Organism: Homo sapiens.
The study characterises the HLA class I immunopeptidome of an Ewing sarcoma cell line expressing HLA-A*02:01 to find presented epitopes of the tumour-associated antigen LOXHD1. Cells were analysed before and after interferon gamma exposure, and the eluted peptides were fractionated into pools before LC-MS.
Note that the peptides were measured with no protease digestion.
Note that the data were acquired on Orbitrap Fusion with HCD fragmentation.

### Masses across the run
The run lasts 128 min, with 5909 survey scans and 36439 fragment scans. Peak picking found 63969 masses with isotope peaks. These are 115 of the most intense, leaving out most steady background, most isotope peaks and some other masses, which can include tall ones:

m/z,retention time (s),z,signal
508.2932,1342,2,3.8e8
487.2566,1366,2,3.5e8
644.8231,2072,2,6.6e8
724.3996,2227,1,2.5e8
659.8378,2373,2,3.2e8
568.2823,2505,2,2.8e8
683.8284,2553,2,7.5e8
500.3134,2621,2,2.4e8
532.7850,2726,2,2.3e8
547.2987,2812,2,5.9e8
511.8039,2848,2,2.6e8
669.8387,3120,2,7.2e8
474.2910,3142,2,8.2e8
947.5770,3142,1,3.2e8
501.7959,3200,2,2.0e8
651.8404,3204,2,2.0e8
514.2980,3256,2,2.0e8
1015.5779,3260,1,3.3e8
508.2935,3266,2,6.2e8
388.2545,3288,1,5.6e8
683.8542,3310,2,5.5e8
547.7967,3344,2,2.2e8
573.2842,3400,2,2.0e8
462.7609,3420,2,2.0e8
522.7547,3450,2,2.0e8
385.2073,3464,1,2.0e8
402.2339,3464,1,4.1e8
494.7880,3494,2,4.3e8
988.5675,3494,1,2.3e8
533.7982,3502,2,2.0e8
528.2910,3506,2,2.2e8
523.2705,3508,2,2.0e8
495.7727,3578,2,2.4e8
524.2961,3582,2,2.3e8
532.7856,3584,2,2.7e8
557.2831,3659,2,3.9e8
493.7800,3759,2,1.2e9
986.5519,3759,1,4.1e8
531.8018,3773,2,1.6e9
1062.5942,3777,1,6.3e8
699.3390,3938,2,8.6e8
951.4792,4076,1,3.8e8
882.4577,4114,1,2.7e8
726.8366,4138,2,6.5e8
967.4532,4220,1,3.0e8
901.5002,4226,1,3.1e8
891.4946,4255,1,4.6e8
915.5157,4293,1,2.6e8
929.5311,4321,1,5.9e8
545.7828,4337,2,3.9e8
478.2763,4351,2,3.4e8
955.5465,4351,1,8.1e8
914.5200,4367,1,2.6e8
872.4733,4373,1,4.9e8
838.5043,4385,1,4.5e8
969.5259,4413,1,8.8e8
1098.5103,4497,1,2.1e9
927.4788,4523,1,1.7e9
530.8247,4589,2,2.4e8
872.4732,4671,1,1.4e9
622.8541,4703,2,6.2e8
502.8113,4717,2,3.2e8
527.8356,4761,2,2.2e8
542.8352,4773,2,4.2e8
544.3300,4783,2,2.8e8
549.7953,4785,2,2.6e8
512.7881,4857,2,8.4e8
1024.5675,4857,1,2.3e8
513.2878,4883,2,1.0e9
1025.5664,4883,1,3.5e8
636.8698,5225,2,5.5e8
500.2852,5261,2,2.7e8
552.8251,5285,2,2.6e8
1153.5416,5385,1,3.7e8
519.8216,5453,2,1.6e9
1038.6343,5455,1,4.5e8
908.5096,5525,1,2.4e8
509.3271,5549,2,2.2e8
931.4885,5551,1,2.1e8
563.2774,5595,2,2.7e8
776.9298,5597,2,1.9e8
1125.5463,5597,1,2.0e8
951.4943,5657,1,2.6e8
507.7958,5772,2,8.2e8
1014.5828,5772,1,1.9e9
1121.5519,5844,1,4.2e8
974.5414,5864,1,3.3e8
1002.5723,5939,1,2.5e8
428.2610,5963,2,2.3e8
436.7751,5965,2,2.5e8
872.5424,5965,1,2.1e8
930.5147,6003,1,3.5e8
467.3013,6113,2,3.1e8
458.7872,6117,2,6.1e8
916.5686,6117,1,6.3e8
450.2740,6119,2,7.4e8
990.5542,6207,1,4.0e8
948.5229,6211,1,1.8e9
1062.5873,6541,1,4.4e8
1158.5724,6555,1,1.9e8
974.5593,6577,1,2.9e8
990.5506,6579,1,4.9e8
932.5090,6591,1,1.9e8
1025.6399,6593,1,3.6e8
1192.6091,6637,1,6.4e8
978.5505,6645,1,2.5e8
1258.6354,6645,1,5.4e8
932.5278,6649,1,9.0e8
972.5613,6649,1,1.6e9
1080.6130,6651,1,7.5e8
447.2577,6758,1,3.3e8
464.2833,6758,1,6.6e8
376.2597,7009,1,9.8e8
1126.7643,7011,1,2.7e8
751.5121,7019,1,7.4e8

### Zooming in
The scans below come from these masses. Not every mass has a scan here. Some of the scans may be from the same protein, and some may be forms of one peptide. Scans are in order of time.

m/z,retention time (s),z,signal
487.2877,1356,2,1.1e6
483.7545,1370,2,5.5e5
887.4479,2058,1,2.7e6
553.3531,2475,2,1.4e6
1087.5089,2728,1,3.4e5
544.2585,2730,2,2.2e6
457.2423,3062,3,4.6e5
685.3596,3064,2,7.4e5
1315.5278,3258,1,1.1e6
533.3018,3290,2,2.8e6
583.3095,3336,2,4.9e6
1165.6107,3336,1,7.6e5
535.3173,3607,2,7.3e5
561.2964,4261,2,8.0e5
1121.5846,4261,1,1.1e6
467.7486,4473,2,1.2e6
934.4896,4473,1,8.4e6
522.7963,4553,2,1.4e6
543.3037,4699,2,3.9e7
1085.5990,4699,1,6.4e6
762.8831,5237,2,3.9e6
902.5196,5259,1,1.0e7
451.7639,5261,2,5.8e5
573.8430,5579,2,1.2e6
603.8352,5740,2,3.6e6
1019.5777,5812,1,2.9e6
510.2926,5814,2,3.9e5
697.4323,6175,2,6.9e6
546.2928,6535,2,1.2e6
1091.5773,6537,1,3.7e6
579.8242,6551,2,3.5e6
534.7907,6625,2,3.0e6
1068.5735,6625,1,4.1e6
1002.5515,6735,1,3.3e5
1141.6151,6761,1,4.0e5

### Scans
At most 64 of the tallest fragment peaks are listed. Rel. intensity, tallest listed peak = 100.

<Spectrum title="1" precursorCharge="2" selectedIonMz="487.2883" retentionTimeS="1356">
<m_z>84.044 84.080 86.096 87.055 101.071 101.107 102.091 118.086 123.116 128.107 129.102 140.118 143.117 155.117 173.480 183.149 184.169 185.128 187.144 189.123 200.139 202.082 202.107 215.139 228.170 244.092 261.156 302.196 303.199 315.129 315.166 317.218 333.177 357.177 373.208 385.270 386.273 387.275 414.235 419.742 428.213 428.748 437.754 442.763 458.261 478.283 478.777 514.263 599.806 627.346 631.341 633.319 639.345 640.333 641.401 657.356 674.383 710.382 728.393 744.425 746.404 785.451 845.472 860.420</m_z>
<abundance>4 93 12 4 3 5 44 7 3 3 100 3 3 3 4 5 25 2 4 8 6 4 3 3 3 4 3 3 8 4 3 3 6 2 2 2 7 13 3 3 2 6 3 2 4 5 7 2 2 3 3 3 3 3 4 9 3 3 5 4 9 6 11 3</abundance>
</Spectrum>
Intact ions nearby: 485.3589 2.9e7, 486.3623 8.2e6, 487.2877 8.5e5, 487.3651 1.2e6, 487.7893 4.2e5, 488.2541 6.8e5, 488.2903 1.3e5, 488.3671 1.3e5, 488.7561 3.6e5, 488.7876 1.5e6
Matched peaks:
118.086 → y1+ +V
189.123 → y2+ +A
317.218 → y3+ +K
631.341 → y6+ +DQA
744.425 → y7+ +L
845.472 → y8+ +T
458.261 → b4+
657.356 → b6+ +QA
785.451 → b7+ +K
428.748 → b8++ +A
414.235 → y8-H2O++
639.345 → b6-H2O+
640.333 → b6-NH3+
419.742 → b8-H2O++
101.107 → a1+
478.283 → prec-H2O++
478.777 → prec-NH3++
84.044 → imm. Q-NH3
84.080 → imm. K-NH3
86.096 → imm. L/I
101.071 → imm. Q
First choice: KTLDQAKAV (99%)
Source protein: RNA cytidine acetyltransferase (NAT10, Q9H0A0)

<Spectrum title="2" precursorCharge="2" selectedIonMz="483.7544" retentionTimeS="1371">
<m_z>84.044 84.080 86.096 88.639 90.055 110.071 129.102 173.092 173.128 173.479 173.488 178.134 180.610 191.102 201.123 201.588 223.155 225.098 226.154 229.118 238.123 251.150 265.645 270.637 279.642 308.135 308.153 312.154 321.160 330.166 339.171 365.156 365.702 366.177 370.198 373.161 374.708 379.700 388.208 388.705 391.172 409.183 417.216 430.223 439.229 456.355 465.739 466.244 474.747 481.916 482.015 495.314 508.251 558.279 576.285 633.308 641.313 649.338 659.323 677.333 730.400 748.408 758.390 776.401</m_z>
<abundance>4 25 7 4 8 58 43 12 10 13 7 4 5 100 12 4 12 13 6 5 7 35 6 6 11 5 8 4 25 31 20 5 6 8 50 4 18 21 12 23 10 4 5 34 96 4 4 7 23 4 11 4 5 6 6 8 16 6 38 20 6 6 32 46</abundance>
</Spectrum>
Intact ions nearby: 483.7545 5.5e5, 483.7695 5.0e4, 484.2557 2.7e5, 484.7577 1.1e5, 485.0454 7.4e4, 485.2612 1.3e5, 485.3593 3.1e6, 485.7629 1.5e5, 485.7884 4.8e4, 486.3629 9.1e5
Matched peaks:
90.055 → y1+ +A
191.102 → y2+ +T
251.150 → b2+ +HL
388.208 → b3+ +H
238.123 → b4++ +S
576.285 → b5+ +T
677.333 → b6+ +T
339.171 → b6++
776.401 → b7+ +V
388.705 → b7++
439.229 → b8++ +T
173.092 → y2-H2O+
370.198 → b3-H2O+
229.118 → b4-H2O++
558.279 → b5-H2O+
279.642 → b5-H2O++
659.323 → b6-H2O+
330.166 → b6-H2O++
758.390 → b7-H2O+
379.700 → b7-H2O++
430.223 → b8-H2O++
223.155 → a2+
649.338 → a6+
748.408 → a7+
474.747 → prec-H2O++
173.128 → int. TV-CO
201.123 → int. TV
225.098 → int. HS
86.096 → imm. L/I
110.071 → imm. H
First choice: HLHSTTVTA (95%)
Source protein: WD repeat and FYVE domain-containing protein 3 (WDFY3, Q8IZQ1)

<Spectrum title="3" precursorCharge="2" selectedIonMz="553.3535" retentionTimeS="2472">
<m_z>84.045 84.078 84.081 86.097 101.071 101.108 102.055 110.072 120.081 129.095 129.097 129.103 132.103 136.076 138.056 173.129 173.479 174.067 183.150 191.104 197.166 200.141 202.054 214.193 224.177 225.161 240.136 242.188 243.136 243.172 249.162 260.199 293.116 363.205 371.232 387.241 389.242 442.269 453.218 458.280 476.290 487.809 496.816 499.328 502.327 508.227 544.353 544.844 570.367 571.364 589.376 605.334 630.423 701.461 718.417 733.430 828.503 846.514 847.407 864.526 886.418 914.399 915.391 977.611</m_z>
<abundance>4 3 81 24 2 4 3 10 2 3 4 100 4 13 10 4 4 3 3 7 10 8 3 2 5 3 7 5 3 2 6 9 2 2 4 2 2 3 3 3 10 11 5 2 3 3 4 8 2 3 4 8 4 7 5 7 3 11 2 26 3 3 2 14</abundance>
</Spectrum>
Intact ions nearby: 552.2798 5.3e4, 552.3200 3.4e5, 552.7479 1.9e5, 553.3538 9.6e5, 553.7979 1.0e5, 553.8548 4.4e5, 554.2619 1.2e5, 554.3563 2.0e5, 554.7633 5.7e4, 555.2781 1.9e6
Matched peaks:
132.103 → y1+ +L
260.199 → y2+ +K
389.242 → y3+ +E
502.327 → y4+ +L
630.423 → y5+ +K
701.461 → y6+ +A
864.526 → y7+ +Y
977.611 → y8+ +L
242.188 → b2+ +KL
476.290 → b4+ +YA
846.514 → b7+ +KLE
487.809 → b8++ +K
243.172 → y2-NH3+
371.232 → y3-H2O+
224.177 → b2-H2O+
225.161 → b2-NH3+
387.241 → b3-H2O+
458.280 → b4-H2O+
828.503 → b7-H2O+
101.108 → a1+
214.193 → a2+
544.353 → prec-H2O++
544.844 → prec-NH3++
363.205 → int. YAK
442.269 → int. AKLE
499.328 → int. KLEK
84.045 → imm. E-H2O
84.081 → imm. K-NH3
86.097 → imm. L/I
102.055 → imm. E
136.076 → imm. Y
First choice: KLYAKLEKL (99%)
Source protein: Centrosomal protein CEP57L1 (CEP57L1, Q8IYX8)

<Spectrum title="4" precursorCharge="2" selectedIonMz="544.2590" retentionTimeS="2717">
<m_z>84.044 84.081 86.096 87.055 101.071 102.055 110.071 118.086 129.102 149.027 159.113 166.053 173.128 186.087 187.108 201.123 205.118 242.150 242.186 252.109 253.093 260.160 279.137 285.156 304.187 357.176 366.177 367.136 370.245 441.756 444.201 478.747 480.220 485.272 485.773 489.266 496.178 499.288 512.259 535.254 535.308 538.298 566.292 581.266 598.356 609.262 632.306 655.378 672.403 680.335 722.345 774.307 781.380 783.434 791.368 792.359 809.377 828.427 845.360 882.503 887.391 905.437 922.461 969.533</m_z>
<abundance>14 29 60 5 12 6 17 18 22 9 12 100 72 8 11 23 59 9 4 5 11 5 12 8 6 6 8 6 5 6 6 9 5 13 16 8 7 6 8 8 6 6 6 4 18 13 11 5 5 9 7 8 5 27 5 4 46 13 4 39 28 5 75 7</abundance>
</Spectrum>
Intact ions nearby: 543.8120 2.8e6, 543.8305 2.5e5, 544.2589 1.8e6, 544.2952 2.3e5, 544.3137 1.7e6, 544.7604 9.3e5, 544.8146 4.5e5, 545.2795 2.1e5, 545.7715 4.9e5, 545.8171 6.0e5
Matched peaks:
166.053 → y1+ +M[Oxidation]
279.137 → y2+ +I
774.307 → y6+
887.391 → y7+ +I
444.201 → y7++
201.123 → b2+ +SL
566.292 → b5+ +IDH
680.335 → b6+ +N
809.377 → b7+ +E
922.461 → b8+ +I
791.368 → b7-H2O+
792.359 → b7-NH3+
905.437 → b8-NH3+
173.128 → a2+
538.298 → a5+
781.380 → a7+
512.259 → prec-CH4SO++
535.254 → prec-H2O++
252.109 → int. HN
253.093 → int. DH
357.176 → int. NEI
366.177 → int. IDH
367.136 → int. DHN
480.220 → int. IDHN
496.178 → int. DHNE
84.044 → imm. E-H2O
86.096 → imm. L/I
87.055 → imm. N
102.055 → imm. E
110.071 → imm. H
First choice: SLIDHNEIM[Oxidation] (99%)
Source protein: Rap guanine nucleotide exchange factor 1 (RAPGEF1, Q13905)
Probably co-isolated: KLQEVGQVSV, charge 2, m/z 543.81; its peaks: y1+ 118.086, y2+ 205.118, b2+ 242.186, y3+ 304.187, b3+ 370.245, y5+ 489.266, b4+ 499.288, b5+ 598.356, b6+ 655.378, b7+ 783.434, b8+ 882.503, b9+ 969.533

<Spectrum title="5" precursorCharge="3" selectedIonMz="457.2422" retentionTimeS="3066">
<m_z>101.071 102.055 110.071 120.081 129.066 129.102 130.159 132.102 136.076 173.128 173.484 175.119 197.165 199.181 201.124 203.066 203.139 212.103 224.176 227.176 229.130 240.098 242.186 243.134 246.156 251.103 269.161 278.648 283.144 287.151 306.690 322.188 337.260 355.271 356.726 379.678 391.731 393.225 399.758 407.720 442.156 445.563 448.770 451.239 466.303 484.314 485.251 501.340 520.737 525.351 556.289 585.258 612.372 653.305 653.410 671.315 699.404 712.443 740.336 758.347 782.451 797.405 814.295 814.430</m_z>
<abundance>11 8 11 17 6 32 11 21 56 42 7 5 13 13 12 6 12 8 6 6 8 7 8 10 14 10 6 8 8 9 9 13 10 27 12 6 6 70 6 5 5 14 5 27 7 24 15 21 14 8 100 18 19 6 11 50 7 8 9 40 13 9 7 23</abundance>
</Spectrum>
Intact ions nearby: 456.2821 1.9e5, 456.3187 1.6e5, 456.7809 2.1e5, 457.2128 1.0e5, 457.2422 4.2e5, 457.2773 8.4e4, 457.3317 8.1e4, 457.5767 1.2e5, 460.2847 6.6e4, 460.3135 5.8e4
Matched peaks:
246.156 → y2+ +RA
393.225 → y3+ +F
556.289 → y4+ +Y
278.648 → y4++
671.315 → y5+ +D
758.347 → y6+ +S
379.678 → y6++
242.186 → b2+ +KL
355.271 → b3+ +I
484.314 → b4+ +E
612.372 → b5+ +Q
306.690 → b5++
699.404 → b6+ +S
814.430 → b7+ +D
407.720 → b7++
229.130 → y2-NH3+
653.305 → y5-H2O+
740.336 → y6-H2O+
224.176 → b2-H2O+
337.260 → b3-H2O+
466.303 → b4-H2O+
797.405 → b7-NH3+
451.239 → prec-H2O+++
199.181 → int. LI-CO
203.066 → int. SD
227.176 → int. LI
243.134 → int. IE
101.071 → imm. Q
102.055 → imm. E
120.081 → imm. F
136.076 → imm. Y
First choice: KLIEQSDYFRA (99%)
Source protein: Kelch-like protein 42 (KLHL42, Q9P2K6)

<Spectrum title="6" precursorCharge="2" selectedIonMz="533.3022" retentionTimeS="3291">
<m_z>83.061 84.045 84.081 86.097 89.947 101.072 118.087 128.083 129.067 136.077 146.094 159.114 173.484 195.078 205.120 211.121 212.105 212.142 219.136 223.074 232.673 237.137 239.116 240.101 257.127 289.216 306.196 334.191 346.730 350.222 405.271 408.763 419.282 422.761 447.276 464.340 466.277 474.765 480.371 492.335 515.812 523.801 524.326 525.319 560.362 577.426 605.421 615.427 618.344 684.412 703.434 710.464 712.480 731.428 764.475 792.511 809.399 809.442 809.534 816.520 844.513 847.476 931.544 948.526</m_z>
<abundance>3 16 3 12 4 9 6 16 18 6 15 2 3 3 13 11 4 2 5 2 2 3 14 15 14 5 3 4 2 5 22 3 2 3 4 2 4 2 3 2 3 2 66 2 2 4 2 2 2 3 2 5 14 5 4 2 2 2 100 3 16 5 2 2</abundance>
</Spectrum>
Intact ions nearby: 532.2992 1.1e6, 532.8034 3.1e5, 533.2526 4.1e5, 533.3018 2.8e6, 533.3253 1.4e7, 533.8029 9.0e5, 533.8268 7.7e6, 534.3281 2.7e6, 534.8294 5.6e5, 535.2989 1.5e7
Matched peaks:
118.087 → y1+ +V
219.136 → y2+ +T
684.412 → b6+
847.476 → b7+ +Y
948.526 → b8+ +T
474.765 → b8++
84.045 → imm. Q-NH3
84.081 → imm. K-NH3
86.097 → imm. L/I
101.072 → imm. Q
136.077 → imm. Y
First choice: NSLKQLYTV (85%) or other (15%)
Source protein: RNA cytidine acetyltransferase (NAT10, Q9H0A0)

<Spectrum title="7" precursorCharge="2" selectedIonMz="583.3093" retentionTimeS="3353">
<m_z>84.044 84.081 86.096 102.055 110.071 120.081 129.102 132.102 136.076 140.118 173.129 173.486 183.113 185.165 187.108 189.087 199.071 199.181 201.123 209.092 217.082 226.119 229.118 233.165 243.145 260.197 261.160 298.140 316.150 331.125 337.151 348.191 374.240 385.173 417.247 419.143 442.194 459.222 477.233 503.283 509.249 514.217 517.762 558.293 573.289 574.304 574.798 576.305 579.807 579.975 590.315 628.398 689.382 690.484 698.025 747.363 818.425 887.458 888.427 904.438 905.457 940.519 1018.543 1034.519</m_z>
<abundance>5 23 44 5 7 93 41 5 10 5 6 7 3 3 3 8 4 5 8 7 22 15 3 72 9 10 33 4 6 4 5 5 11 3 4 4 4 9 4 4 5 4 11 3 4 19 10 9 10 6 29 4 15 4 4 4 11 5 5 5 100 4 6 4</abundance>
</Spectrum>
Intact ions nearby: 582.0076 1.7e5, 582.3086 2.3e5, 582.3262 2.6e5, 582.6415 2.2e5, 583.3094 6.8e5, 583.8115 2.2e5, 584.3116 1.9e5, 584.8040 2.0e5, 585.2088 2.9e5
Matched peaks:
132.102 → y1+ +L
260.197 → y2+ +K
374.240 → y3+ +N
503.283 → y4+ +E
590.315 → y5+ +S
689.382 → y6+ +V
818.425 → y7+ +E
905.457 → y8+ +S
1018.543 → y9+ +L
261.160 → b2+ +FL
348.191 → b3+ +S
477.233 → b4+ +E
576.305 → b5+ +V
1034.519 → b9+
517.762 → b9++
573.289 → y5-NH3+
459.222 → b4-H2O+
558.293 → b5-H2O+
509.249 → b9-NH3++
233.165 → a2+
574.304 → prec-H2O++
574.798 → prec-NH3++
173.129 → int. LS-CO
183.113 → int. LS-H2O
187.108 → int. VS
189.087 → int. SE-CO
199.071 → int. SE-H2O
201.123 → int. LS
217.082 → int. SE
229.118 → int. EV
243.145 → int. NK
298.140 → int. SEV-H2O
316.150 → int. SEV
331.125 → int. SEN
84.044 → imm. E-H2O
84.081 → imm. K-NH3
86.096 → imm. L/I
102.055 → imm. E
120.081 → imm. F
First choice: FLSEVSENKL (99%)
Source protein: Volume-regulated anion channel subunit LRRC8B (LRRC8B, Q6P9F7) (or a close relative)

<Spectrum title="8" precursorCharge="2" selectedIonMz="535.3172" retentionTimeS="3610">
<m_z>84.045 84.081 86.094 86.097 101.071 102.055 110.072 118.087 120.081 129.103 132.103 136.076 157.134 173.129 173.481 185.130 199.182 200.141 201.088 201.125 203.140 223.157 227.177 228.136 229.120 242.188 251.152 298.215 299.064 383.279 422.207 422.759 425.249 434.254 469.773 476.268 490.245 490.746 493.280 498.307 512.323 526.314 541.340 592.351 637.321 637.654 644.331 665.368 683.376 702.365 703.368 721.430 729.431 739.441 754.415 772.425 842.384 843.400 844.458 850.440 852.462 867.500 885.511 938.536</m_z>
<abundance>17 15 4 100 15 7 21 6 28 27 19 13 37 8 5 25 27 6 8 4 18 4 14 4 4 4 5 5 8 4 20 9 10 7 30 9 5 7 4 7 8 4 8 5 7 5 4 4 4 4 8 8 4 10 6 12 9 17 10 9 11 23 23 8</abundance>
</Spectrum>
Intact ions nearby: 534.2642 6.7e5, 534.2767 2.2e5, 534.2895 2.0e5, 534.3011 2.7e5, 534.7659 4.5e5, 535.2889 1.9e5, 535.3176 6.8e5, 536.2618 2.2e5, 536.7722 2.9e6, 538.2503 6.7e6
Matched peaks:
132.103 → y1+ +L
203.140 → y2+ +A
644.331 → y6+
772.425 → y7+ +K
885.511 → y8+ +L
185.130 → b2+ +AL
298.215 → b3+ +L
541.340 → b5+ +KD
739.441 → b7+ +PT
867.500 → b8+ +Q
434.254 → b8++
938.536 → b9+ +A
469.773 → b9++
754.415 → y7-H2O+
721.430 → b7-H2O+
425.249 → b8-H2O++
157.134 → a2+
526.314 → prec-H2O++
199.182 → int. LL-CO
227.177 → int. LL
242.188 → int. LK
84.045 → imm. Q-NH3
84.081 → imm. K-NH3
86.097 → imm. L/I
101.071 → imm. Q
First choice: ALLKDPTQAL (99%)
Source protein: WD repeat and FYVE domain-containing protein 3 (WDFY3, Q8IZQ1)

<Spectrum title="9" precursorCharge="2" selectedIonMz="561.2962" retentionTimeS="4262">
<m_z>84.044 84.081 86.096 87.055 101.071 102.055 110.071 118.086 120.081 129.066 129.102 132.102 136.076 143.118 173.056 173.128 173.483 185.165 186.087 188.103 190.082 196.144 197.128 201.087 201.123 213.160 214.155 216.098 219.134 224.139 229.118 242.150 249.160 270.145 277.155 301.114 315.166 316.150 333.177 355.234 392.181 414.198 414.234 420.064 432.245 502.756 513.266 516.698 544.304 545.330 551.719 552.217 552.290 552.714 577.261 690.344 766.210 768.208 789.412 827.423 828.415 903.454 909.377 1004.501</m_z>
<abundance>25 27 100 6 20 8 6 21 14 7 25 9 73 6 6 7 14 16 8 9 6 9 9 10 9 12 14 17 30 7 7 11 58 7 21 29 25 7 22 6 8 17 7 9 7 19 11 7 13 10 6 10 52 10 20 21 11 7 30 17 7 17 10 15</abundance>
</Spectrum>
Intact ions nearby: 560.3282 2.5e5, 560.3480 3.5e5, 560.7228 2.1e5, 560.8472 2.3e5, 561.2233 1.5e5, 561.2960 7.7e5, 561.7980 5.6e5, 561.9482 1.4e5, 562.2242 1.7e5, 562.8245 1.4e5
Matched peaks:
118.086 → y1+ +V
219.134 → y2+ +T
333.177 → y3+ +N
432.245 → y4+ +V
545.330 → y5+ +L
277.155 → b2+ +YI
392.181 → b3+ +D
577.261 → b5+ +GQ
690.344 → b6+ +L
789.412 → b7+ +V
903.454 → b8+ +N
1004.501 → b9+ +T
201.123 → y2-H2O+
315.166 → y3-H2O+
316.150 → y3-NH3+
414.234 → y4-H2O+
827.423 → y8-H2O+
828.415 → y8-NH3+
249.160 → a2+
552.290 → prec-H2O++
173.056 → int. DG
185.165 → int. LV-CO
186.087 → int. GQ
188.103 → int. NT-CO
213.160 → int. LV
214.155 → int. QL-CO
216.098 → int. NT
229.118 → int. ID
242.150 → int. QL
301.114 → int. DGQ
414.198 → int. IDGQ
84.044 → imm. Q-NH3
86.096 → imm. L/I
87.055 → imm. N
101.071 → imm. Q
136.076 → imm. Y
First choice: YIDGQLVNTV (99%)
Source protein: WD repeat and FYVE domain-containing protein 3 (WDFY3, Q8IZQ1)

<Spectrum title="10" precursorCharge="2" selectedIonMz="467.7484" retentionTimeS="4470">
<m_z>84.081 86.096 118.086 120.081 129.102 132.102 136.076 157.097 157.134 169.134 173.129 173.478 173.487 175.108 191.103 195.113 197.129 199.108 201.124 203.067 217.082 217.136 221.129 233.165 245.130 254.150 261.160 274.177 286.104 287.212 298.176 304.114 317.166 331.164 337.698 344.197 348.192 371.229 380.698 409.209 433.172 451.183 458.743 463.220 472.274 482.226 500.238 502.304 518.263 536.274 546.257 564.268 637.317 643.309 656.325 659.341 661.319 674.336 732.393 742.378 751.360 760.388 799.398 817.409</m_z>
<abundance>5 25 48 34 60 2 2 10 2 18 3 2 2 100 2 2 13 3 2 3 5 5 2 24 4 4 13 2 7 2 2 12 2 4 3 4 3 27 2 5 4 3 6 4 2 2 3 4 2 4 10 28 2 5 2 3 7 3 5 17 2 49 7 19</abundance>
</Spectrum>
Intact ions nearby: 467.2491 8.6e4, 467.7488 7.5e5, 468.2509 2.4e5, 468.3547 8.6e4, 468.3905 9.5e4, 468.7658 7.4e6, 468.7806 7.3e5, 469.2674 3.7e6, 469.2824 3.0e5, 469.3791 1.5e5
Matched peaks:
118.086 → y1+ +V
175.108 → y2+ +G
274.177 → y3+ +V
371.229 → y4+ +P
472.274 → y5+ +T
674.336 → y7+ +SD
261.160 → b2+ +FL
348.192 → b3+ +S
463.220 → b4+ +D
564.268 → b5+ +T
661.319 → b6+ +P
760.388 → b7+ +V
817.409 → b8+ +G
157.097 → y2-H2O+
656.325 → y7-H2O+
546.257 → b5-H2O+
643.309 → b6-H2O+
742.378 → b7-H2O+
799.398 → b8-H2O+
233.165 → a2+
536.274 → a5+
732.393 → a7+
458.743 → prec-H2O++
169.134 → int. PV-CO
173.129 → int. LS-CO
197.129 → int. PV
199.108 → int. TP
201.124 → int. LS
203.067 → int. SD
217.082 → int. DT
254.150 → int. PVG
286.104 → int. SDT-H2O
298.176 → int. TPV
304.114 → int. SDT
86.096 → imm. L/I
120.081 → imm. F
First choice: FLSDTPVGV (99%)
Source protein: IQ motif and SEC7 domain-containing protein 2 (IQSEC2, Q5JU85)

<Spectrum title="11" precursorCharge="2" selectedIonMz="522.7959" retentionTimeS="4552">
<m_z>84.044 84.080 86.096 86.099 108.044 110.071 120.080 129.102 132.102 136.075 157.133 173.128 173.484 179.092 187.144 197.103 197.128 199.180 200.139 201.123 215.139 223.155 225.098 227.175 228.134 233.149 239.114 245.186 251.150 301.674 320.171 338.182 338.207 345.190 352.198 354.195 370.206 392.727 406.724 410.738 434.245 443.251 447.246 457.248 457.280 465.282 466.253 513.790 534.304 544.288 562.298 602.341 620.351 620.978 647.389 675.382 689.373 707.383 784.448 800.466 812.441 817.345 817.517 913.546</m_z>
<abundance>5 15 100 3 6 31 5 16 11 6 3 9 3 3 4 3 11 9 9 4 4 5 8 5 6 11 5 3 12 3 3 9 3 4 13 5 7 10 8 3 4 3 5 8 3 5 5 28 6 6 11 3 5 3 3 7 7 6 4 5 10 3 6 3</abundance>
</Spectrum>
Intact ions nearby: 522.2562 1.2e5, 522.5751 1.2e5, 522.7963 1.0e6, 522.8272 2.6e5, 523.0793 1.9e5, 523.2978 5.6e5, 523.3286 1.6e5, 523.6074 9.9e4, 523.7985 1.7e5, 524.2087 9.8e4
Matched peaks:
132.102 → y1+ +L
233.149 → y2+ +T
370.206 → y3+ +H
620.351 → y5+ +HL
707.383 → y6+ +S
354.195 → y6++
410.738 → y7++ +L
338.207 → b3+ +[Gln->pyro-Glu]-QLL
562.298 → b5+ +SH
675.382 → b6+ +L
812.441 → b7+ +H
406.724 → b7++
457.248 → b8++ +T
215.139 → y2-H2O+
352.198 → y3-H2O+
465.282 → y4-H2O+
602.341 → y5-H2O+
301.674 → y5-H2O++
689.373 → y6-H2O+
345.190 → y6-H2O++
544.288 → b5-H2O+
84.044 → a1+
197.128 → a2+
534.304 → a5+
647.389 → a6+
784.448 → a7+
513.790 → prec-H2O++
173.128 → int. LS-CO
197.103 → int. SH-CO
199.180 → int. LL-CO
201.123 → int. LS
223.155 → int. HL-CO
225.098 → int. SH
227.175 → int. LL
239.114 → int. HT
251.150 → int. HL
320.171 → int. LSH-H2O
338.182 → int. LSH
86.096 → imm. L/I
110.071 → imm. H
First choice: [Gln->pyro-Glu]-QLLSHLHTL (99%)
Source protein: Mediator of RNA polymerase II transcription subunit 23 (MED23, Q9ULK4)

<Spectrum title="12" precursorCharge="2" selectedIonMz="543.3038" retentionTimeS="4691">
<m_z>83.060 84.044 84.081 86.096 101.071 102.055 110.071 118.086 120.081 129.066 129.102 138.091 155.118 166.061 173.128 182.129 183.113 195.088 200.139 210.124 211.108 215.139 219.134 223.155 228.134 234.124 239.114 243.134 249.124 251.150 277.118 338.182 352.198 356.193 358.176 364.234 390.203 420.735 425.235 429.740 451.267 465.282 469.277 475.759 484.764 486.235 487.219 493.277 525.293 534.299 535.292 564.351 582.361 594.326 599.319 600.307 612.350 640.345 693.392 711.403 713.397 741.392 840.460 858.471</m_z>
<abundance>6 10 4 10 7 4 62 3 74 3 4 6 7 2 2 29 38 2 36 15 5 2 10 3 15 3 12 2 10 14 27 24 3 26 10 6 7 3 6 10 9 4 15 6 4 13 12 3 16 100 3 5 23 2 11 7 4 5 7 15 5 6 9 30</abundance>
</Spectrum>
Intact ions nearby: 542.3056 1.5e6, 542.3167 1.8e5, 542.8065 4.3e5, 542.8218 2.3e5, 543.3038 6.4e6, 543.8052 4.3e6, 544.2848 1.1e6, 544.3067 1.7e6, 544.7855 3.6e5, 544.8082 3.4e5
Matched peaks:
118.086 → y1+ +V
219.134 → y2+ +T
356.193 → y3+ +H
469.277 → y4+ +L
582.361 → y5+ +L
711.403 → y6+ +E
858.471 → y7+ +F
429.740 → y7++
228.134 → b2+ +QV
484.764 → b8++
338.182 → y3-H2O+
451.267 → y4-H2O+
564.351 → y5-H2O+
693.392 → y6-H2O+
840.460 → y7-H2O+
420.735 → y7-H2O++
210.124 → b2-H2O+
211.108 → b2-NH3+
358.176 → b3-NH3+
486.235 → b4-H2O+
487.219 → b4-NH3+
599.319 → b5-H2O+
600.307 → b5-NH3+
425.235 → b7-H2O++
475.759 → b8-H2O++
101.071 → a1+
200.139 → a2+
534.299 → prec-H2O++
215.139 → int. EL-CO
223.155 → int. LH-CO
239.114 → int. HT
243.134 → int. EL
249.124 → int. FE-CO
251.150 → int. LH
277.118 → int. FE
352.198 → int. LHT
364.234 → int. LLH
390.203 → int. FEL
465.282 → int. LLHT
493.277 → int. ELLH
84.044 → imm. E-H2O
86.096 → imm. L/I
102.055 → imm. E
110.071 → imm. H
120.081 → imm. F
First choice: QVFELLHTV (99%)
Source protein: WD repeat and FYVE domain-containing protein 3 (WDFY3, Q8IZQ1)

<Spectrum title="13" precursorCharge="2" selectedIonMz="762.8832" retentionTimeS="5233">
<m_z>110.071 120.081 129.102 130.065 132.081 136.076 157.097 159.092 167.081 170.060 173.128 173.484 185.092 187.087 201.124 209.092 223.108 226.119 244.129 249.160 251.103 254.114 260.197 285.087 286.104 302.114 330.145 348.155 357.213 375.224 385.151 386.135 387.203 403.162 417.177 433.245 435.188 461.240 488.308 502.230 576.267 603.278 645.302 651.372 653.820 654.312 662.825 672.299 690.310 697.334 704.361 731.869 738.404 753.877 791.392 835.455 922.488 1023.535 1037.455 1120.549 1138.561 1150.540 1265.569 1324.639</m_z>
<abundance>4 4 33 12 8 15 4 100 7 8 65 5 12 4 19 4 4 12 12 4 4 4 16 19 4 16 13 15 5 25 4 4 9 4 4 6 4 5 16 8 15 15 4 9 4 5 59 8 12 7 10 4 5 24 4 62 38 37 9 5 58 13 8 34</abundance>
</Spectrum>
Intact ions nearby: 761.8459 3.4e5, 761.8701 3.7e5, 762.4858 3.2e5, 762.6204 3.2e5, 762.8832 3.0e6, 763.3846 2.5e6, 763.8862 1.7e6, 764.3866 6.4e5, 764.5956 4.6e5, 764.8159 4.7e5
Matched peaks:
260.197 → y2+ +KL
375.224 → y3+ +D
488.308 → y4+ +I
651.372 → y5+ +Y
738.404 → y6+ +S
835.455 → y7+ +P
922.488 → y8+ +S
1023.535 → y9+ +T
1138.561 → y10+ +D
1324.639 → y11+ +W
662.825 → y11++
201.124 → b2+ +SL
387.203 → b3+ +W
502.230 → b4+ +D
603.278 → b5+ +T
690.310 → b6+ +S
1037.455 → b9+ +PSY
1150.540 → b10+ +I
1265.569 → b11+ +D
697.334 → b12++ +K
357.213 → y3-H2O+
1120.549 → y10-H2O+
653.820 → y11-H2O++
654.312 → y11-NH3++
672.299 → b6-H2O+
173.128 → a2+
753.877 → prec-H2O++
157.097 → int. SP-CO
167.081 → int. SP-H2O
185.092 → int. SP
223.108 → int. SY-CO
244.129 → int. DK
251.103 → int. SY
302.114 → int. WD
330.145 → int. PSY-H2O
348.155 → int. PSY
385.151 → int. WDT-H2O
403.162 → int. WDT
435.188 → int. SPSY
461.240 → int. PSYI
576.267 → int. PSYID
704.361 → int. PSYIDK
136.076 → imm. Y
159.092 → imm. W
First choice: SLWDTSPSYIDKL (99%)
Source protein: Serine/threonine-protein kinase Chk1 (CHEK1, O14757)

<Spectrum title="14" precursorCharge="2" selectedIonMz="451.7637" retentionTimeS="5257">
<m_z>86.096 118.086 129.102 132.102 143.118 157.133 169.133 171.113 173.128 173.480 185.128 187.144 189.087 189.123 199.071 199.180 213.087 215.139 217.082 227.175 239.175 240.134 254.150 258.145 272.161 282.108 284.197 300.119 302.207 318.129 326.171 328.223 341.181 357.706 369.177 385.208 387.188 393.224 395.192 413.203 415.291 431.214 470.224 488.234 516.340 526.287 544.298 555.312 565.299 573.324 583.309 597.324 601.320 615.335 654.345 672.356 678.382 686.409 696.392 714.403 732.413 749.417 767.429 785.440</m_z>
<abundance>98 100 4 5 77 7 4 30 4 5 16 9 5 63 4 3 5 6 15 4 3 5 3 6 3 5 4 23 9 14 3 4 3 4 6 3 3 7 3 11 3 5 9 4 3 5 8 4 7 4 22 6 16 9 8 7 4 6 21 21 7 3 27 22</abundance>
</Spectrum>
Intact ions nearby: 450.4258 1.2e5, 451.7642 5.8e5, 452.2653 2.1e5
Matched peaks:
118.086 → y1+ +V
189.123 → y2+ +A
302.207 → y3+ +L
415.291 → y4+ +I
516.340 → y5+ +T
732.413 → y7+ +SE
171.113 → b2+ +GL
258.145 → b3+ +S
387.188 → b4+ +E
488.234 → b5+ +T
601.320 → b6+ +I
714.403 → b7+ +L
785.440 → b8+ +A
284.197 → y3-H2O+
240.134 → b3-H2O+
369.177 → b4-H2O+
470.224 → b5-H2O+
583.309 → b6-H2O+
696.392 → b7-H2O+
767.429 → b8-H2O+
143.118 → a2+
573.324 → a6+
686.409 → a7+
157.133 → int. LA-CO
185.128 → int. LA
187.144 → int. TI-CO
189.087 → int. SE-CO
199.071 → int. SE-H2O
199.180 → int. IL-CO
215.139 → int. TI
217.082 → int. SE
227.175 → int. IL
300.119 → int. SET-H2O
318.129 → int. SET
328.223 → int. TIL
431.214 → int. LSET
86.096 → imm. L/I
First choice: GLSETILAV (95%)
Source protein: Nuclear pore complex protein Nup155 (NUP155, O75694)

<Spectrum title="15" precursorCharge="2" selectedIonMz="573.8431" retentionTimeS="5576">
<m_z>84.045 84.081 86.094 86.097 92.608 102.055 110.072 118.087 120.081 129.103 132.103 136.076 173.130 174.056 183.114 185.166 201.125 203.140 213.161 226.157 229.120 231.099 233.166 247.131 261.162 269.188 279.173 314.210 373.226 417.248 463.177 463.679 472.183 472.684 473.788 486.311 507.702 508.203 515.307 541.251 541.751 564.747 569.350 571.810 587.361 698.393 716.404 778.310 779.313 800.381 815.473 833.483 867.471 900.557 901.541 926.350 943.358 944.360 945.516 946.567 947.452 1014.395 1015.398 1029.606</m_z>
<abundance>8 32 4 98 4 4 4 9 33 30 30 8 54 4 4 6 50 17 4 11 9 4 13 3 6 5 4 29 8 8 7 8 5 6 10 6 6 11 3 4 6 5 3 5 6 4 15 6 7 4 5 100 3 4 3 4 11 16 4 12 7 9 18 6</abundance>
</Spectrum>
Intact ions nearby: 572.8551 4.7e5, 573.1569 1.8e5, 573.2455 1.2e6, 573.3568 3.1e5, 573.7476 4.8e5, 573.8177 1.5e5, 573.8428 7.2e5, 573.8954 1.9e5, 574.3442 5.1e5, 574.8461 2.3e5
Matched peaks:
118.087 → y1+ +V
247.131 → y2+ +E
833.483 → y7+
417.248 → y7++
946.567 → y8+ +I
473.788 → y8++
201.125 → b2+ +SL
314.210 → b3+ +I
900.557 → b8+
1029.606 → b9+ +E
515.307 → b9++
229.120 → y2-H2O+
815.473 → y7-H2O+
183.114 → b2-H2O+
173.130 → a2+
226.157 → int. PK
231.099 → int. TE
233.166 → int. FL-CO
261.162 → int. FL
373.226 → int. PKF
486.311 → int. IPKF
587.361 → int. PKFLT
716.404 → int. PKFLTE
84.045 → imm. E-H2O
84.081 → imm. K-NH3
86.097 → imm. L/I
102.055 → imm. E
120.081 → imm. F
First choice: SLIPKFLTEV (90%)
Source protein: Mediator of RNA polymerase II transcription subunit 23 (MED23, Q9ULK4)

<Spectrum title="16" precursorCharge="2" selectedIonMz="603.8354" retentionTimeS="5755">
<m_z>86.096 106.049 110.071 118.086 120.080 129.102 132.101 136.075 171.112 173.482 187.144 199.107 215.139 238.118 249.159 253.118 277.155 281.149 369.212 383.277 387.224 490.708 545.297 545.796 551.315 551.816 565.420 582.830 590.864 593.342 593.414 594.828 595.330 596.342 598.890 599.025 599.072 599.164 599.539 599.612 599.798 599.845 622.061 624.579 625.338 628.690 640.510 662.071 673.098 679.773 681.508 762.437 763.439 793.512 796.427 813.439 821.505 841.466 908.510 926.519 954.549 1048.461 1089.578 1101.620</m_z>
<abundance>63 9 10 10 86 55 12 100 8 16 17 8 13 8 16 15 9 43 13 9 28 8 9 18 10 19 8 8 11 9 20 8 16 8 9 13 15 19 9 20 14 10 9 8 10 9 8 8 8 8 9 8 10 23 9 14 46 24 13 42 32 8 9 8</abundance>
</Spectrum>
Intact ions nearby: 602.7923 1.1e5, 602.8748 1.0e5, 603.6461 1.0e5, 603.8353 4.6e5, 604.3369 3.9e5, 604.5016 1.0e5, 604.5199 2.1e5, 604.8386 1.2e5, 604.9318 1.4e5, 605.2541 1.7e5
Matched peaks:
118.086 → y1+ +V
281.149 → y2+ +Y
762.437 → y7+
215.139 → b2+ +TL
813.439 → b8+
926.519 → b9+ +L
1089.578 → b10+ +Y
908.510 → b9-H2O+
187.144 → a2+
594.828 → prec-H2O++
369.212 → int. PTGL
86.096 → imm. L/I
136.075 → imm. Y
First choice: TLTEPTGLLYV (85%) or other (15%)
Source protein: Semaphorin-4C (SEMA4C, Q9C0C4)

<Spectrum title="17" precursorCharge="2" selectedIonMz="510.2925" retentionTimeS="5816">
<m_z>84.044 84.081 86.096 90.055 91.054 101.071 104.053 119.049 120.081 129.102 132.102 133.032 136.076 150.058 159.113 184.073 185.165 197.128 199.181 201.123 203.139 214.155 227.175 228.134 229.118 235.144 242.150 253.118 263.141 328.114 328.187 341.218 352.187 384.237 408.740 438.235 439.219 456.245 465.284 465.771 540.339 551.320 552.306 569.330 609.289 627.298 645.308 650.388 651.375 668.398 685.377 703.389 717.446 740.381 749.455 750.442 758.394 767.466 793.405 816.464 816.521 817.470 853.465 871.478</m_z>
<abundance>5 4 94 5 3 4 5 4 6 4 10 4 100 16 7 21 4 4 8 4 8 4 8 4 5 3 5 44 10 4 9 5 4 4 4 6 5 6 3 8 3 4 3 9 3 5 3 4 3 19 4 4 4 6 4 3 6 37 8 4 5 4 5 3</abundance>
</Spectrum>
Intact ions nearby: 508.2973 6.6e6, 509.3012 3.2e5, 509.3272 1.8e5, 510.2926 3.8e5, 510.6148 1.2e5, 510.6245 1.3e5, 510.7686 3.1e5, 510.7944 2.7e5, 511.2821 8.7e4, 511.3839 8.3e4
Matched peaks:
90.055 → y1+ +A
253.118 → y2+ +Y
352.187 → y3+ +V
242.150 → b2+ +QL
341.218 → b3+ +V
456.245 → b4+ +D
569.330 → b5+ +L
668.398 → b6+ +V
767.466 → b7+ +V
438.235 → b4-H2O+
439.219 → b4-NH3+
551.320 → b5-H2O+
552.306 → b5-NH3+
650.388 → b6-H2O+
651.375 → b6-NH3+
749.455 → b7-H2O+
750.442 → b7-NH3+
101.071 → a1+
214.155 → a2+
201.123 → int. DL-CO
229.118 → int. DL
235.144 → int. VY-CO
263.141 → int. VY
328.187 → int. LVD
84.044 → imm. Q-NH3
86.096 → imm. L/I
136.076 → imm. Y
First choice: QLVDLVVYA (99%)
Source protein: Mediator of RNA polymerase II transcription subunit 23 (MED23, Q9ULK4)

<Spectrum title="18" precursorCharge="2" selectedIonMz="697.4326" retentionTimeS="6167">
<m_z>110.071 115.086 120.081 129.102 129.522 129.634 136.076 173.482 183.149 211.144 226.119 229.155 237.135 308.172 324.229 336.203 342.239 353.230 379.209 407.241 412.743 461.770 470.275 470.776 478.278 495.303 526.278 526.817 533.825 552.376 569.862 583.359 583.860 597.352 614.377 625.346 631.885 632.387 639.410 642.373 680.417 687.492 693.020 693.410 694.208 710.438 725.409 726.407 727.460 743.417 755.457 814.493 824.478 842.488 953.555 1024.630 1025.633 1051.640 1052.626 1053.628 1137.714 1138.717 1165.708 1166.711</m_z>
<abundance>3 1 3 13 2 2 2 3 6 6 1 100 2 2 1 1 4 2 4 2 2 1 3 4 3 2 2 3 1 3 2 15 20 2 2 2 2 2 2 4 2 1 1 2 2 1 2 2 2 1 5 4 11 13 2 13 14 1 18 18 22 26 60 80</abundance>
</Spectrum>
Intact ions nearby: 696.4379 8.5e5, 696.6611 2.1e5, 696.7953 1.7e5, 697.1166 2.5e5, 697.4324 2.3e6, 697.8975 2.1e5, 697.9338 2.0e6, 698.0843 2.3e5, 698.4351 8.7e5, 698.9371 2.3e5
Matched peaks:
229.155 → y2+ +PL
342.239 → y3+ +L
552.376 → y5+ +PL
639.410 → y6+ +S
353.230 → b3+ +VPR
495.303 → b5+ +AA
642.373 → b6+ +F
755.457 → b7+ +L
842.488 → b8+ +S
470.275 → b9++ +P
1052.626 → b10+ +L
526.817 → b10++
1165.708 → b11+ +L
583.359 → b11++
631.885 → b12++ +P
211.144 → y2-H2O+
324.229 → y3-H2O+
336.203 → b3-NH3+
407.241 → b4-NH3+
478.278 → b5-NH3+
625.346 → b6-NH3+
824.478 → b8-H2O+
412.743 → b8-H2O++
614.377 → a6+
727.460 → a7+
814.493 → a8+
1024.630 → a10+
1137.714 → a11+
120.081 → imm. F
470.776 → b9++ M+1
583.860 → b11++ M+1
632.387 → b12++ M+1
1025.633 → a10+ M+1
1053.628 → b10+ M+1
1138.717 → a11+ M+1
1166.711 → b11+ M+1
First choice: VPRAAFLSPLLPL (99%)
Source protein: Endoplasmic reticulum resident protein 29 (ERP29, P30040)

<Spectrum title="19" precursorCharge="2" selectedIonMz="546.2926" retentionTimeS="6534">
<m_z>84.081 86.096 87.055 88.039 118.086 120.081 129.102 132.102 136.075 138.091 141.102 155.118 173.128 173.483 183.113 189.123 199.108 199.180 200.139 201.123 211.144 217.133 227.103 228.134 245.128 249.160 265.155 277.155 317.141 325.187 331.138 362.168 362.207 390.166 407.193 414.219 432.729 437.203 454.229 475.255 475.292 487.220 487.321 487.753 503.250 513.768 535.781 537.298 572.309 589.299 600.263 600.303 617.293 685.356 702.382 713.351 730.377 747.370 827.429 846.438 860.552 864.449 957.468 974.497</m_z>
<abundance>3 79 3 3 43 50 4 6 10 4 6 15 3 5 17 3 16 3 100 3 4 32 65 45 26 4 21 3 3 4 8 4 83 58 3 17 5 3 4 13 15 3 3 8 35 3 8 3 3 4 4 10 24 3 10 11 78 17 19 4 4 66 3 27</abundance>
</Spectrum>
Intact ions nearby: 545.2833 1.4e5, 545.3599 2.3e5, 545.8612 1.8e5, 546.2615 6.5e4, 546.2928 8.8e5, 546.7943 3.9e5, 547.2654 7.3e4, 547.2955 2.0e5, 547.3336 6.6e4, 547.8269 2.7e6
Matched peaks:
118.086 → y1+ +V
265.155 → y2+ +F
362.207 → y3+ +P
475.292 → y4+ +L
864.449 → y7+ +PEY
228.134 → b2+ +NL
325.187 → b3+ +P
454.229 → b4+ +E
617.293 → b5+ +Y
730.377 → b6+ +L
827.429 → b7+ +P
974.497 → b8+ +F
846.438 → y7-H2O+
437.203 → b4-NH3+
600.263 → b5-NH3+
713.351 → b6-NH3+
957.468 → b8-NH3+
87.055 → a1+
200.139 → a2+
589.299 → a5+
702.382 → a6+
199.108 → int. PE-CO
211.144 → int. LP
217.133 → int. PF-CO
227.103 → int. PE
245.128 → int. PF
249.160 → int. YL-CO
277.155 → int. YL
390.166 → int. PEY
503.250 → int. LPEY
600.303 → int. PEYLP
747.370 → int. PEYLPF
86.096 → imm. L/I
120.081 → imm. F
136.075 → imm. Y
First choice: NLPEYLPFV (99%)
Source protein: Cullin-associated NEDD8-dissociated protein 1 (CAND1, Q86VP6)

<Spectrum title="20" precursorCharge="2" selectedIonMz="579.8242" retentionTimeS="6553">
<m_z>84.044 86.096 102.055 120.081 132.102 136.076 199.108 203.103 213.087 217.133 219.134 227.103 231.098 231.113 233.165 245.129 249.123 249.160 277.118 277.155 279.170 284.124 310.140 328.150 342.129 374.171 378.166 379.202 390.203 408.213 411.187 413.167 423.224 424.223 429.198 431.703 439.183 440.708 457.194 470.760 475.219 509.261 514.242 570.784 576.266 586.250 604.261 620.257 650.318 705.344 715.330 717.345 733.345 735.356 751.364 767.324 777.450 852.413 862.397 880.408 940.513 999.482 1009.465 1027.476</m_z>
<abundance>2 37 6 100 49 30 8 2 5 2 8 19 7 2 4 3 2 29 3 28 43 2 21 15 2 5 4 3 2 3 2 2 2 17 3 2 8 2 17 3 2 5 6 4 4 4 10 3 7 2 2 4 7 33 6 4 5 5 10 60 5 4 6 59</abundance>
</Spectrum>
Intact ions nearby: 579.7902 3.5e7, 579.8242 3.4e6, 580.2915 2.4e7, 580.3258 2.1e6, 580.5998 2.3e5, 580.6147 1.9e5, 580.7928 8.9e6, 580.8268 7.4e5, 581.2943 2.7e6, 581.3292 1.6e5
Matched peaks:
132.102 → y1+ +L
219.134 → y2+ +S
777.450 → b7+
940.513 → b8+ +Y
84.044 → imm. Q-NH3
86.096 → imm. L/I
136.076 → imm. Y
First choice: QLLPDPLYSL (45%) or TPEWLSLISI (10%) or other (45%)
Source protein: Nuclear pore complex protein Nup155 (NUP155, O75694), if the peptide is right
Probably co-isolated: YLFPETEFI, charge 2, m/z 579.79; its peaks: b2+ 277.155, y2+ 279.170, y3+ 408.213, b3+ 424.223, y4+ 509.261, b5+ 650.318, y6+ 735.356, b6+ 751.364, b7+ 880.408, b8+ 1027.476

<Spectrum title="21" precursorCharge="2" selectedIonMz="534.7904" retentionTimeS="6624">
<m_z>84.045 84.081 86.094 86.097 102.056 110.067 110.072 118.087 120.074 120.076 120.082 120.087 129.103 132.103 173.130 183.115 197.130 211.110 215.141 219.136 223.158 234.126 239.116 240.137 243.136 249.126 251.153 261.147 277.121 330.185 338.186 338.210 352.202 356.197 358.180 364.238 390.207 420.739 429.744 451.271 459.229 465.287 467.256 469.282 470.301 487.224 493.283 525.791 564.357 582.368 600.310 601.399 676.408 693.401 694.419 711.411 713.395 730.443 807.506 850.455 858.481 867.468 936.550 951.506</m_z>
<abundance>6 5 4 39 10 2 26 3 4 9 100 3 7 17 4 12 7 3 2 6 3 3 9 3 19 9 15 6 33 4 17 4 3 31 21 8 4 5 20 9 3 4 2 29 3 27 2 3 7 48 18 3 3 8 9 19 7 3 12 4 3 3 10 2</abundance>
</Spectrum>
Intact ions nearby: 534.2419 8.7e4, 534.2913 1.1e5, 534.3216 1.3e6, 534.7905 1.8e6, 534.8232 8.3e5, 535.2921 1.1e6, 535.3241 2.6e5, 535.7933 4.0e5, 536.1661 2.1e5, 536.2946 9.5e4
Relative to scan 12, the neutral mass is about 17.03 Da lighter. The peaks in common include that scan's y1+, y2+, y3+, y4+, y5+, y6+, y7+ and y7++. Shifted by that mass: that scan's b2+ to 211.110.
Matched peaks:
118.087 → y1+ +V
219.136 → y2+ +T
356.197 → y3+ +H
469.282 → y4+ +L
582.368 → y5+ +L
711.411 → y6+ +E
858.481 → y7+ +F
429.744 → y7++
211.110 → b2+ +[Gln->pyro-Glu]-QV
358.180 → b3+ +F
487.224 → b4+ +E
600.310 → b5+ +L
713.395 → b6+ +L
850.455 → b7+ +H
951.506 → b8+ +T
338.186 → y3-H2O+
451.271 → y4-H2O+
564.357 → y5-H2O+
693.401 → y6-H2O+
420.739 → y7-H2O++
84.045 → a1+
183.115 → a2+
330.185 → a3+
459.229 → a4+
525.791 → prec-H2O++
215.141 → int. EL-CO
223.158 → int. LH-CO
239.116 → int. HT
243.136 → int. EL
249.126 → int. FE-CO
251.153 → int. LH
277.121 → int. FE
352.202 → int. LHT
364.238 → int. LLH
390.207 → int. FEL
465.287 → int. LLHT
493.283 → int. ELLH
86.097 → imm. L/I
102.056 → imm. E
110.072 → imm. H
120.082 → imm. F
First choice: [Gln->pyro-Glu]-QVFELLHTV (99%)
Source protein: WD repeat and FYVE domain-containing protein 3 (WDFY3, Q8IZQ1)

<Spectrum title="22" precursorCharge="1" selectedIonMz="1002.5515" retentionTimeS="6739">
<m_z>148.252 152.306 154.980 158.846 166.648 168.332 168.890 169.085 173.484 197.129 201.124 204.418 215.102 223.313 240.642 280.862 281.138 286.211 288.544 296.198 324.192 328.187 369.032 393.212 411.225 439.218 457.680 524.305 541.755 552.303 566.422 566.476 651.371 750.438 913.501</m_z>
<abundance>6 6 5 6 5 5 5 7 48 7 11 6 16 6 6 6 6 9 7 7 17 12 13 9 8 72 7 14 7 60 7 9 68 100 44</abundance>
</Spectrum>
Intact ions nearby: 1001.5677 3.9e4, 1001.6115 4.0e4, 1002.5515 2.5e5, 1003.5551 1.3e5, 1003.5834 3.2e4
Against scan 17, the neutral mass is about 17.03 Da lighter. Moved by the same mass: that scan's b3+ to 324.192, b4+ to 439.218, b5+ to 552.303, b6+ to 651.371, b7+ to 750.438.
Matched peaks:
324.192 → b3+ +[Gln->pyro-Glu]-QLV
439.218 → b4+ +D
552.303 → b5+ +L
651.371 → b6+ +V
750.438 → b7+ +V
913.501 → b8+ +Y
197.129 → a2+
296.198 → a3+
411.225 → a4+
524.305 → a5+
215.102 → int. VD
328.187 → int. LVD
First choice: [Gln->pyro-Glu]-QLVDLVVYA (99%)
Source protein: Mediator of RNA polymerase II transcription subunit 23 (MED23, Q9ULK4)

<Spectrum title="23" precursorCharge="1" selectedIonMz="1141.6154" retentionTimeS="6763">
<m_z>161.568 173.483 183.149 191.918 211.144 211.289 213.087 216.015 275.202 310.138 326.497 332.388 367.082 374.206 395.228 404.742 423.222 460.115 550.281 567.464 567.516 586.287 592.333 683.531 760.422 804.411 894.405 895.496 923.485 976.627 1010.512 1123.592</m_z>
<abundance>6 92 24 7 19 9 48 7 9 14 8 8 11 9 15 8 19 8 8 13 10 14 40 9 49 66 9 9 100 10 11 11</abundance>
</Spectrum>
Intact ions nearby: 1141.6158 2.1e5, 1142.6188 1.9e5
Matched peaks:
592.333 → y5+
804.411 → y7+ +PD
550.281 → b5+
760.422 → b7+ +PL
923.485 → b8+ +Y
1010.512 → b9+ +S
895.496 → a8+
1123.592 → prec-H2O+
183.149 → int. LP-CO
211.144 → int. LP
213.087 → int. PD
310.138 → int. PDP
374.206 → int. PLY
423.222 → int. LPDP
586.287 → int. PDPLY
First choice: [Gln->pyro-Glu]-QLLPDPLYSL (98%)
Source protein: Nuclear pore complex protein Nup155 (NUP155, O75694)

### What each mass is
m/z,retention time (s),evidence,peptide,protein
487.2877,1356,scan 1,KTLDQAKAV,NAT10
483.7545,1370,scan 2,HLHSTTVTA,WDFY3
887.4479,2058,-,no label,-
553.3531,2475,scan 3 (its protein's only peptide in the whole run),KLYAKLEKL,CEP57L1 (rests on one peptide)
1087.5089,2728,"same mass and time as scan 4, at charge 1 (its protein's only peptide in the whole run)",SLIDHNEIM[Oxidation],RAPGEF1 (rests on one peptide)
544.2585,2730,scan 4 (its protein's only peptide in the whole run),SLIDHNEIM[Oxidation],RAPGEF1 (rests on one peptide)
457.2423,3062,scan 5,KLIEQSDYFRA,KLHL42
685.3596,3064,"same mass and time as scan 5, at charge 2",KLIEQSDYFRA,KLHL42
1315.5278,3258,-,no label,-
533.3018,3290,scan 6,NSLKQLYTV,NAT10
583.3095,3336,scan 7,FLSEVSENKL,LRRC8B (or a close relative)
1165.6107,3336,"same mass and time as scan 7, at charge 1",FLSEVSENKL,LRRC8B (or a close relative)
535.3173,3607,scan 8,ALLKDPTQAL,WDFY3
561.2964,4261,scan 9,YIDGQLVNTV,WDFY3
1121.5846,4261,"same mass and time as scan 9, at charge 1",YIDGQLVNTV,WDFY3
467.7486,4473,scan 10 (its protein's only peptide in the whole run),FLSDTPVGV,IQSEC2 (rests on one peptide)
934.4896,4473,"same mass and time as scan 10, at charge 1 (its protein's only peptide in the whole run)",FLSDTPVGV,IQSEC2 (rests on one peptide)
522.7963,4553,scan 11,[Gln->pyro-Glu]-QLLSHLHTL,MED23
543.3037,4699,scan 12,QVFELLHTV,WDFY3
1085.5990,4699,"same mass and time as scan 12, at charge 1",QVFELLHTV,WDFY3
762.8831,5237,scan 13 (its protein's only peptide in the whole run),SLWDTSPSYIDKL,CHEK1 (rests on one peptide)
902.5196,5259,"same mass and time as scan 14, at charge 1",GLSETILAV,NUP155
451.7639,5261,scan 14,GLSETILAV,NUP155
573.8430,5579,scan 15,SLIPKFLTEV,MED23
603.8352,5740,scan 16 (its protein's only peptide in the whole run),TLTEPTGLLYV,SEMA4C (rests on one peptide)
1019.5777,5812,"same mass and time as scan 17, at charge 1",QLVDLVVYA,MED23
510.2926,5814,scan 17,QLVDLVVYA,MED23
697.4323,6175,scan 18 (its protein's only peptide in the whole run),VPRAAFLSPLLPL,ERP29 (rests on one peptide)
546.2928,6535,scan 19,NLPEYLPFV,CAND1
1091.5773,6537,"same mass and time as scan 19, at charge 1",NLPEYLPFV,CAND1
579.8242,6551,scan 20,QLLPDPLYSL (only a guess),"NUP155, if the peptide is right"
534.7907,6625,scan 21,[Gln->pyro-Glu]-QVFELLHTV,WDFY3
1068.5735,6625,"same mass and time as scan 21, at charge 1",[Gln->pyro-Glu]-QVFELLHTV,WDFY3
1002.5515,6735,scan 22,[Gln->pyro-Glu]-QLVDLVVYA,MED23
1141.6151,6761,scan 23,[Gln->pyro-Glu]-QLLPDPLYSL,NUP155

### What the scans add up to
- Scans 1 and 6: 2 peptides of RNA cytidine acetyltransferase (NAT10, Q9H0A0). These scans cover residues 155-163 and 256-264 of its 1025 residues.
- Scans 2, 8, 9, 12 and 21: 4 peptides of WD repeat and FYVE domain-containing protein 3 (WDFY3, Q8IZQ1). These scans cover residues 518-527, 680-688, 1213-1222 and 1678-1686 of its 3526 residues.
- Scans 11, 15, 17 and 22: 3 peptides of Mediator of RNA polymerase II transcription subunit 23 (MED23, Q9ULK4). These scans cover residues 303-311, 622-630 and 1225-1234 of its 1368 residues.
- Scans 14 and 23: 2 peptides of Nuclear pore complex protein Nup155 (NUP155, O75694). These scans cover residues 139-147 and 199-208 of its 1391 residues. Scan 20 may belong here too.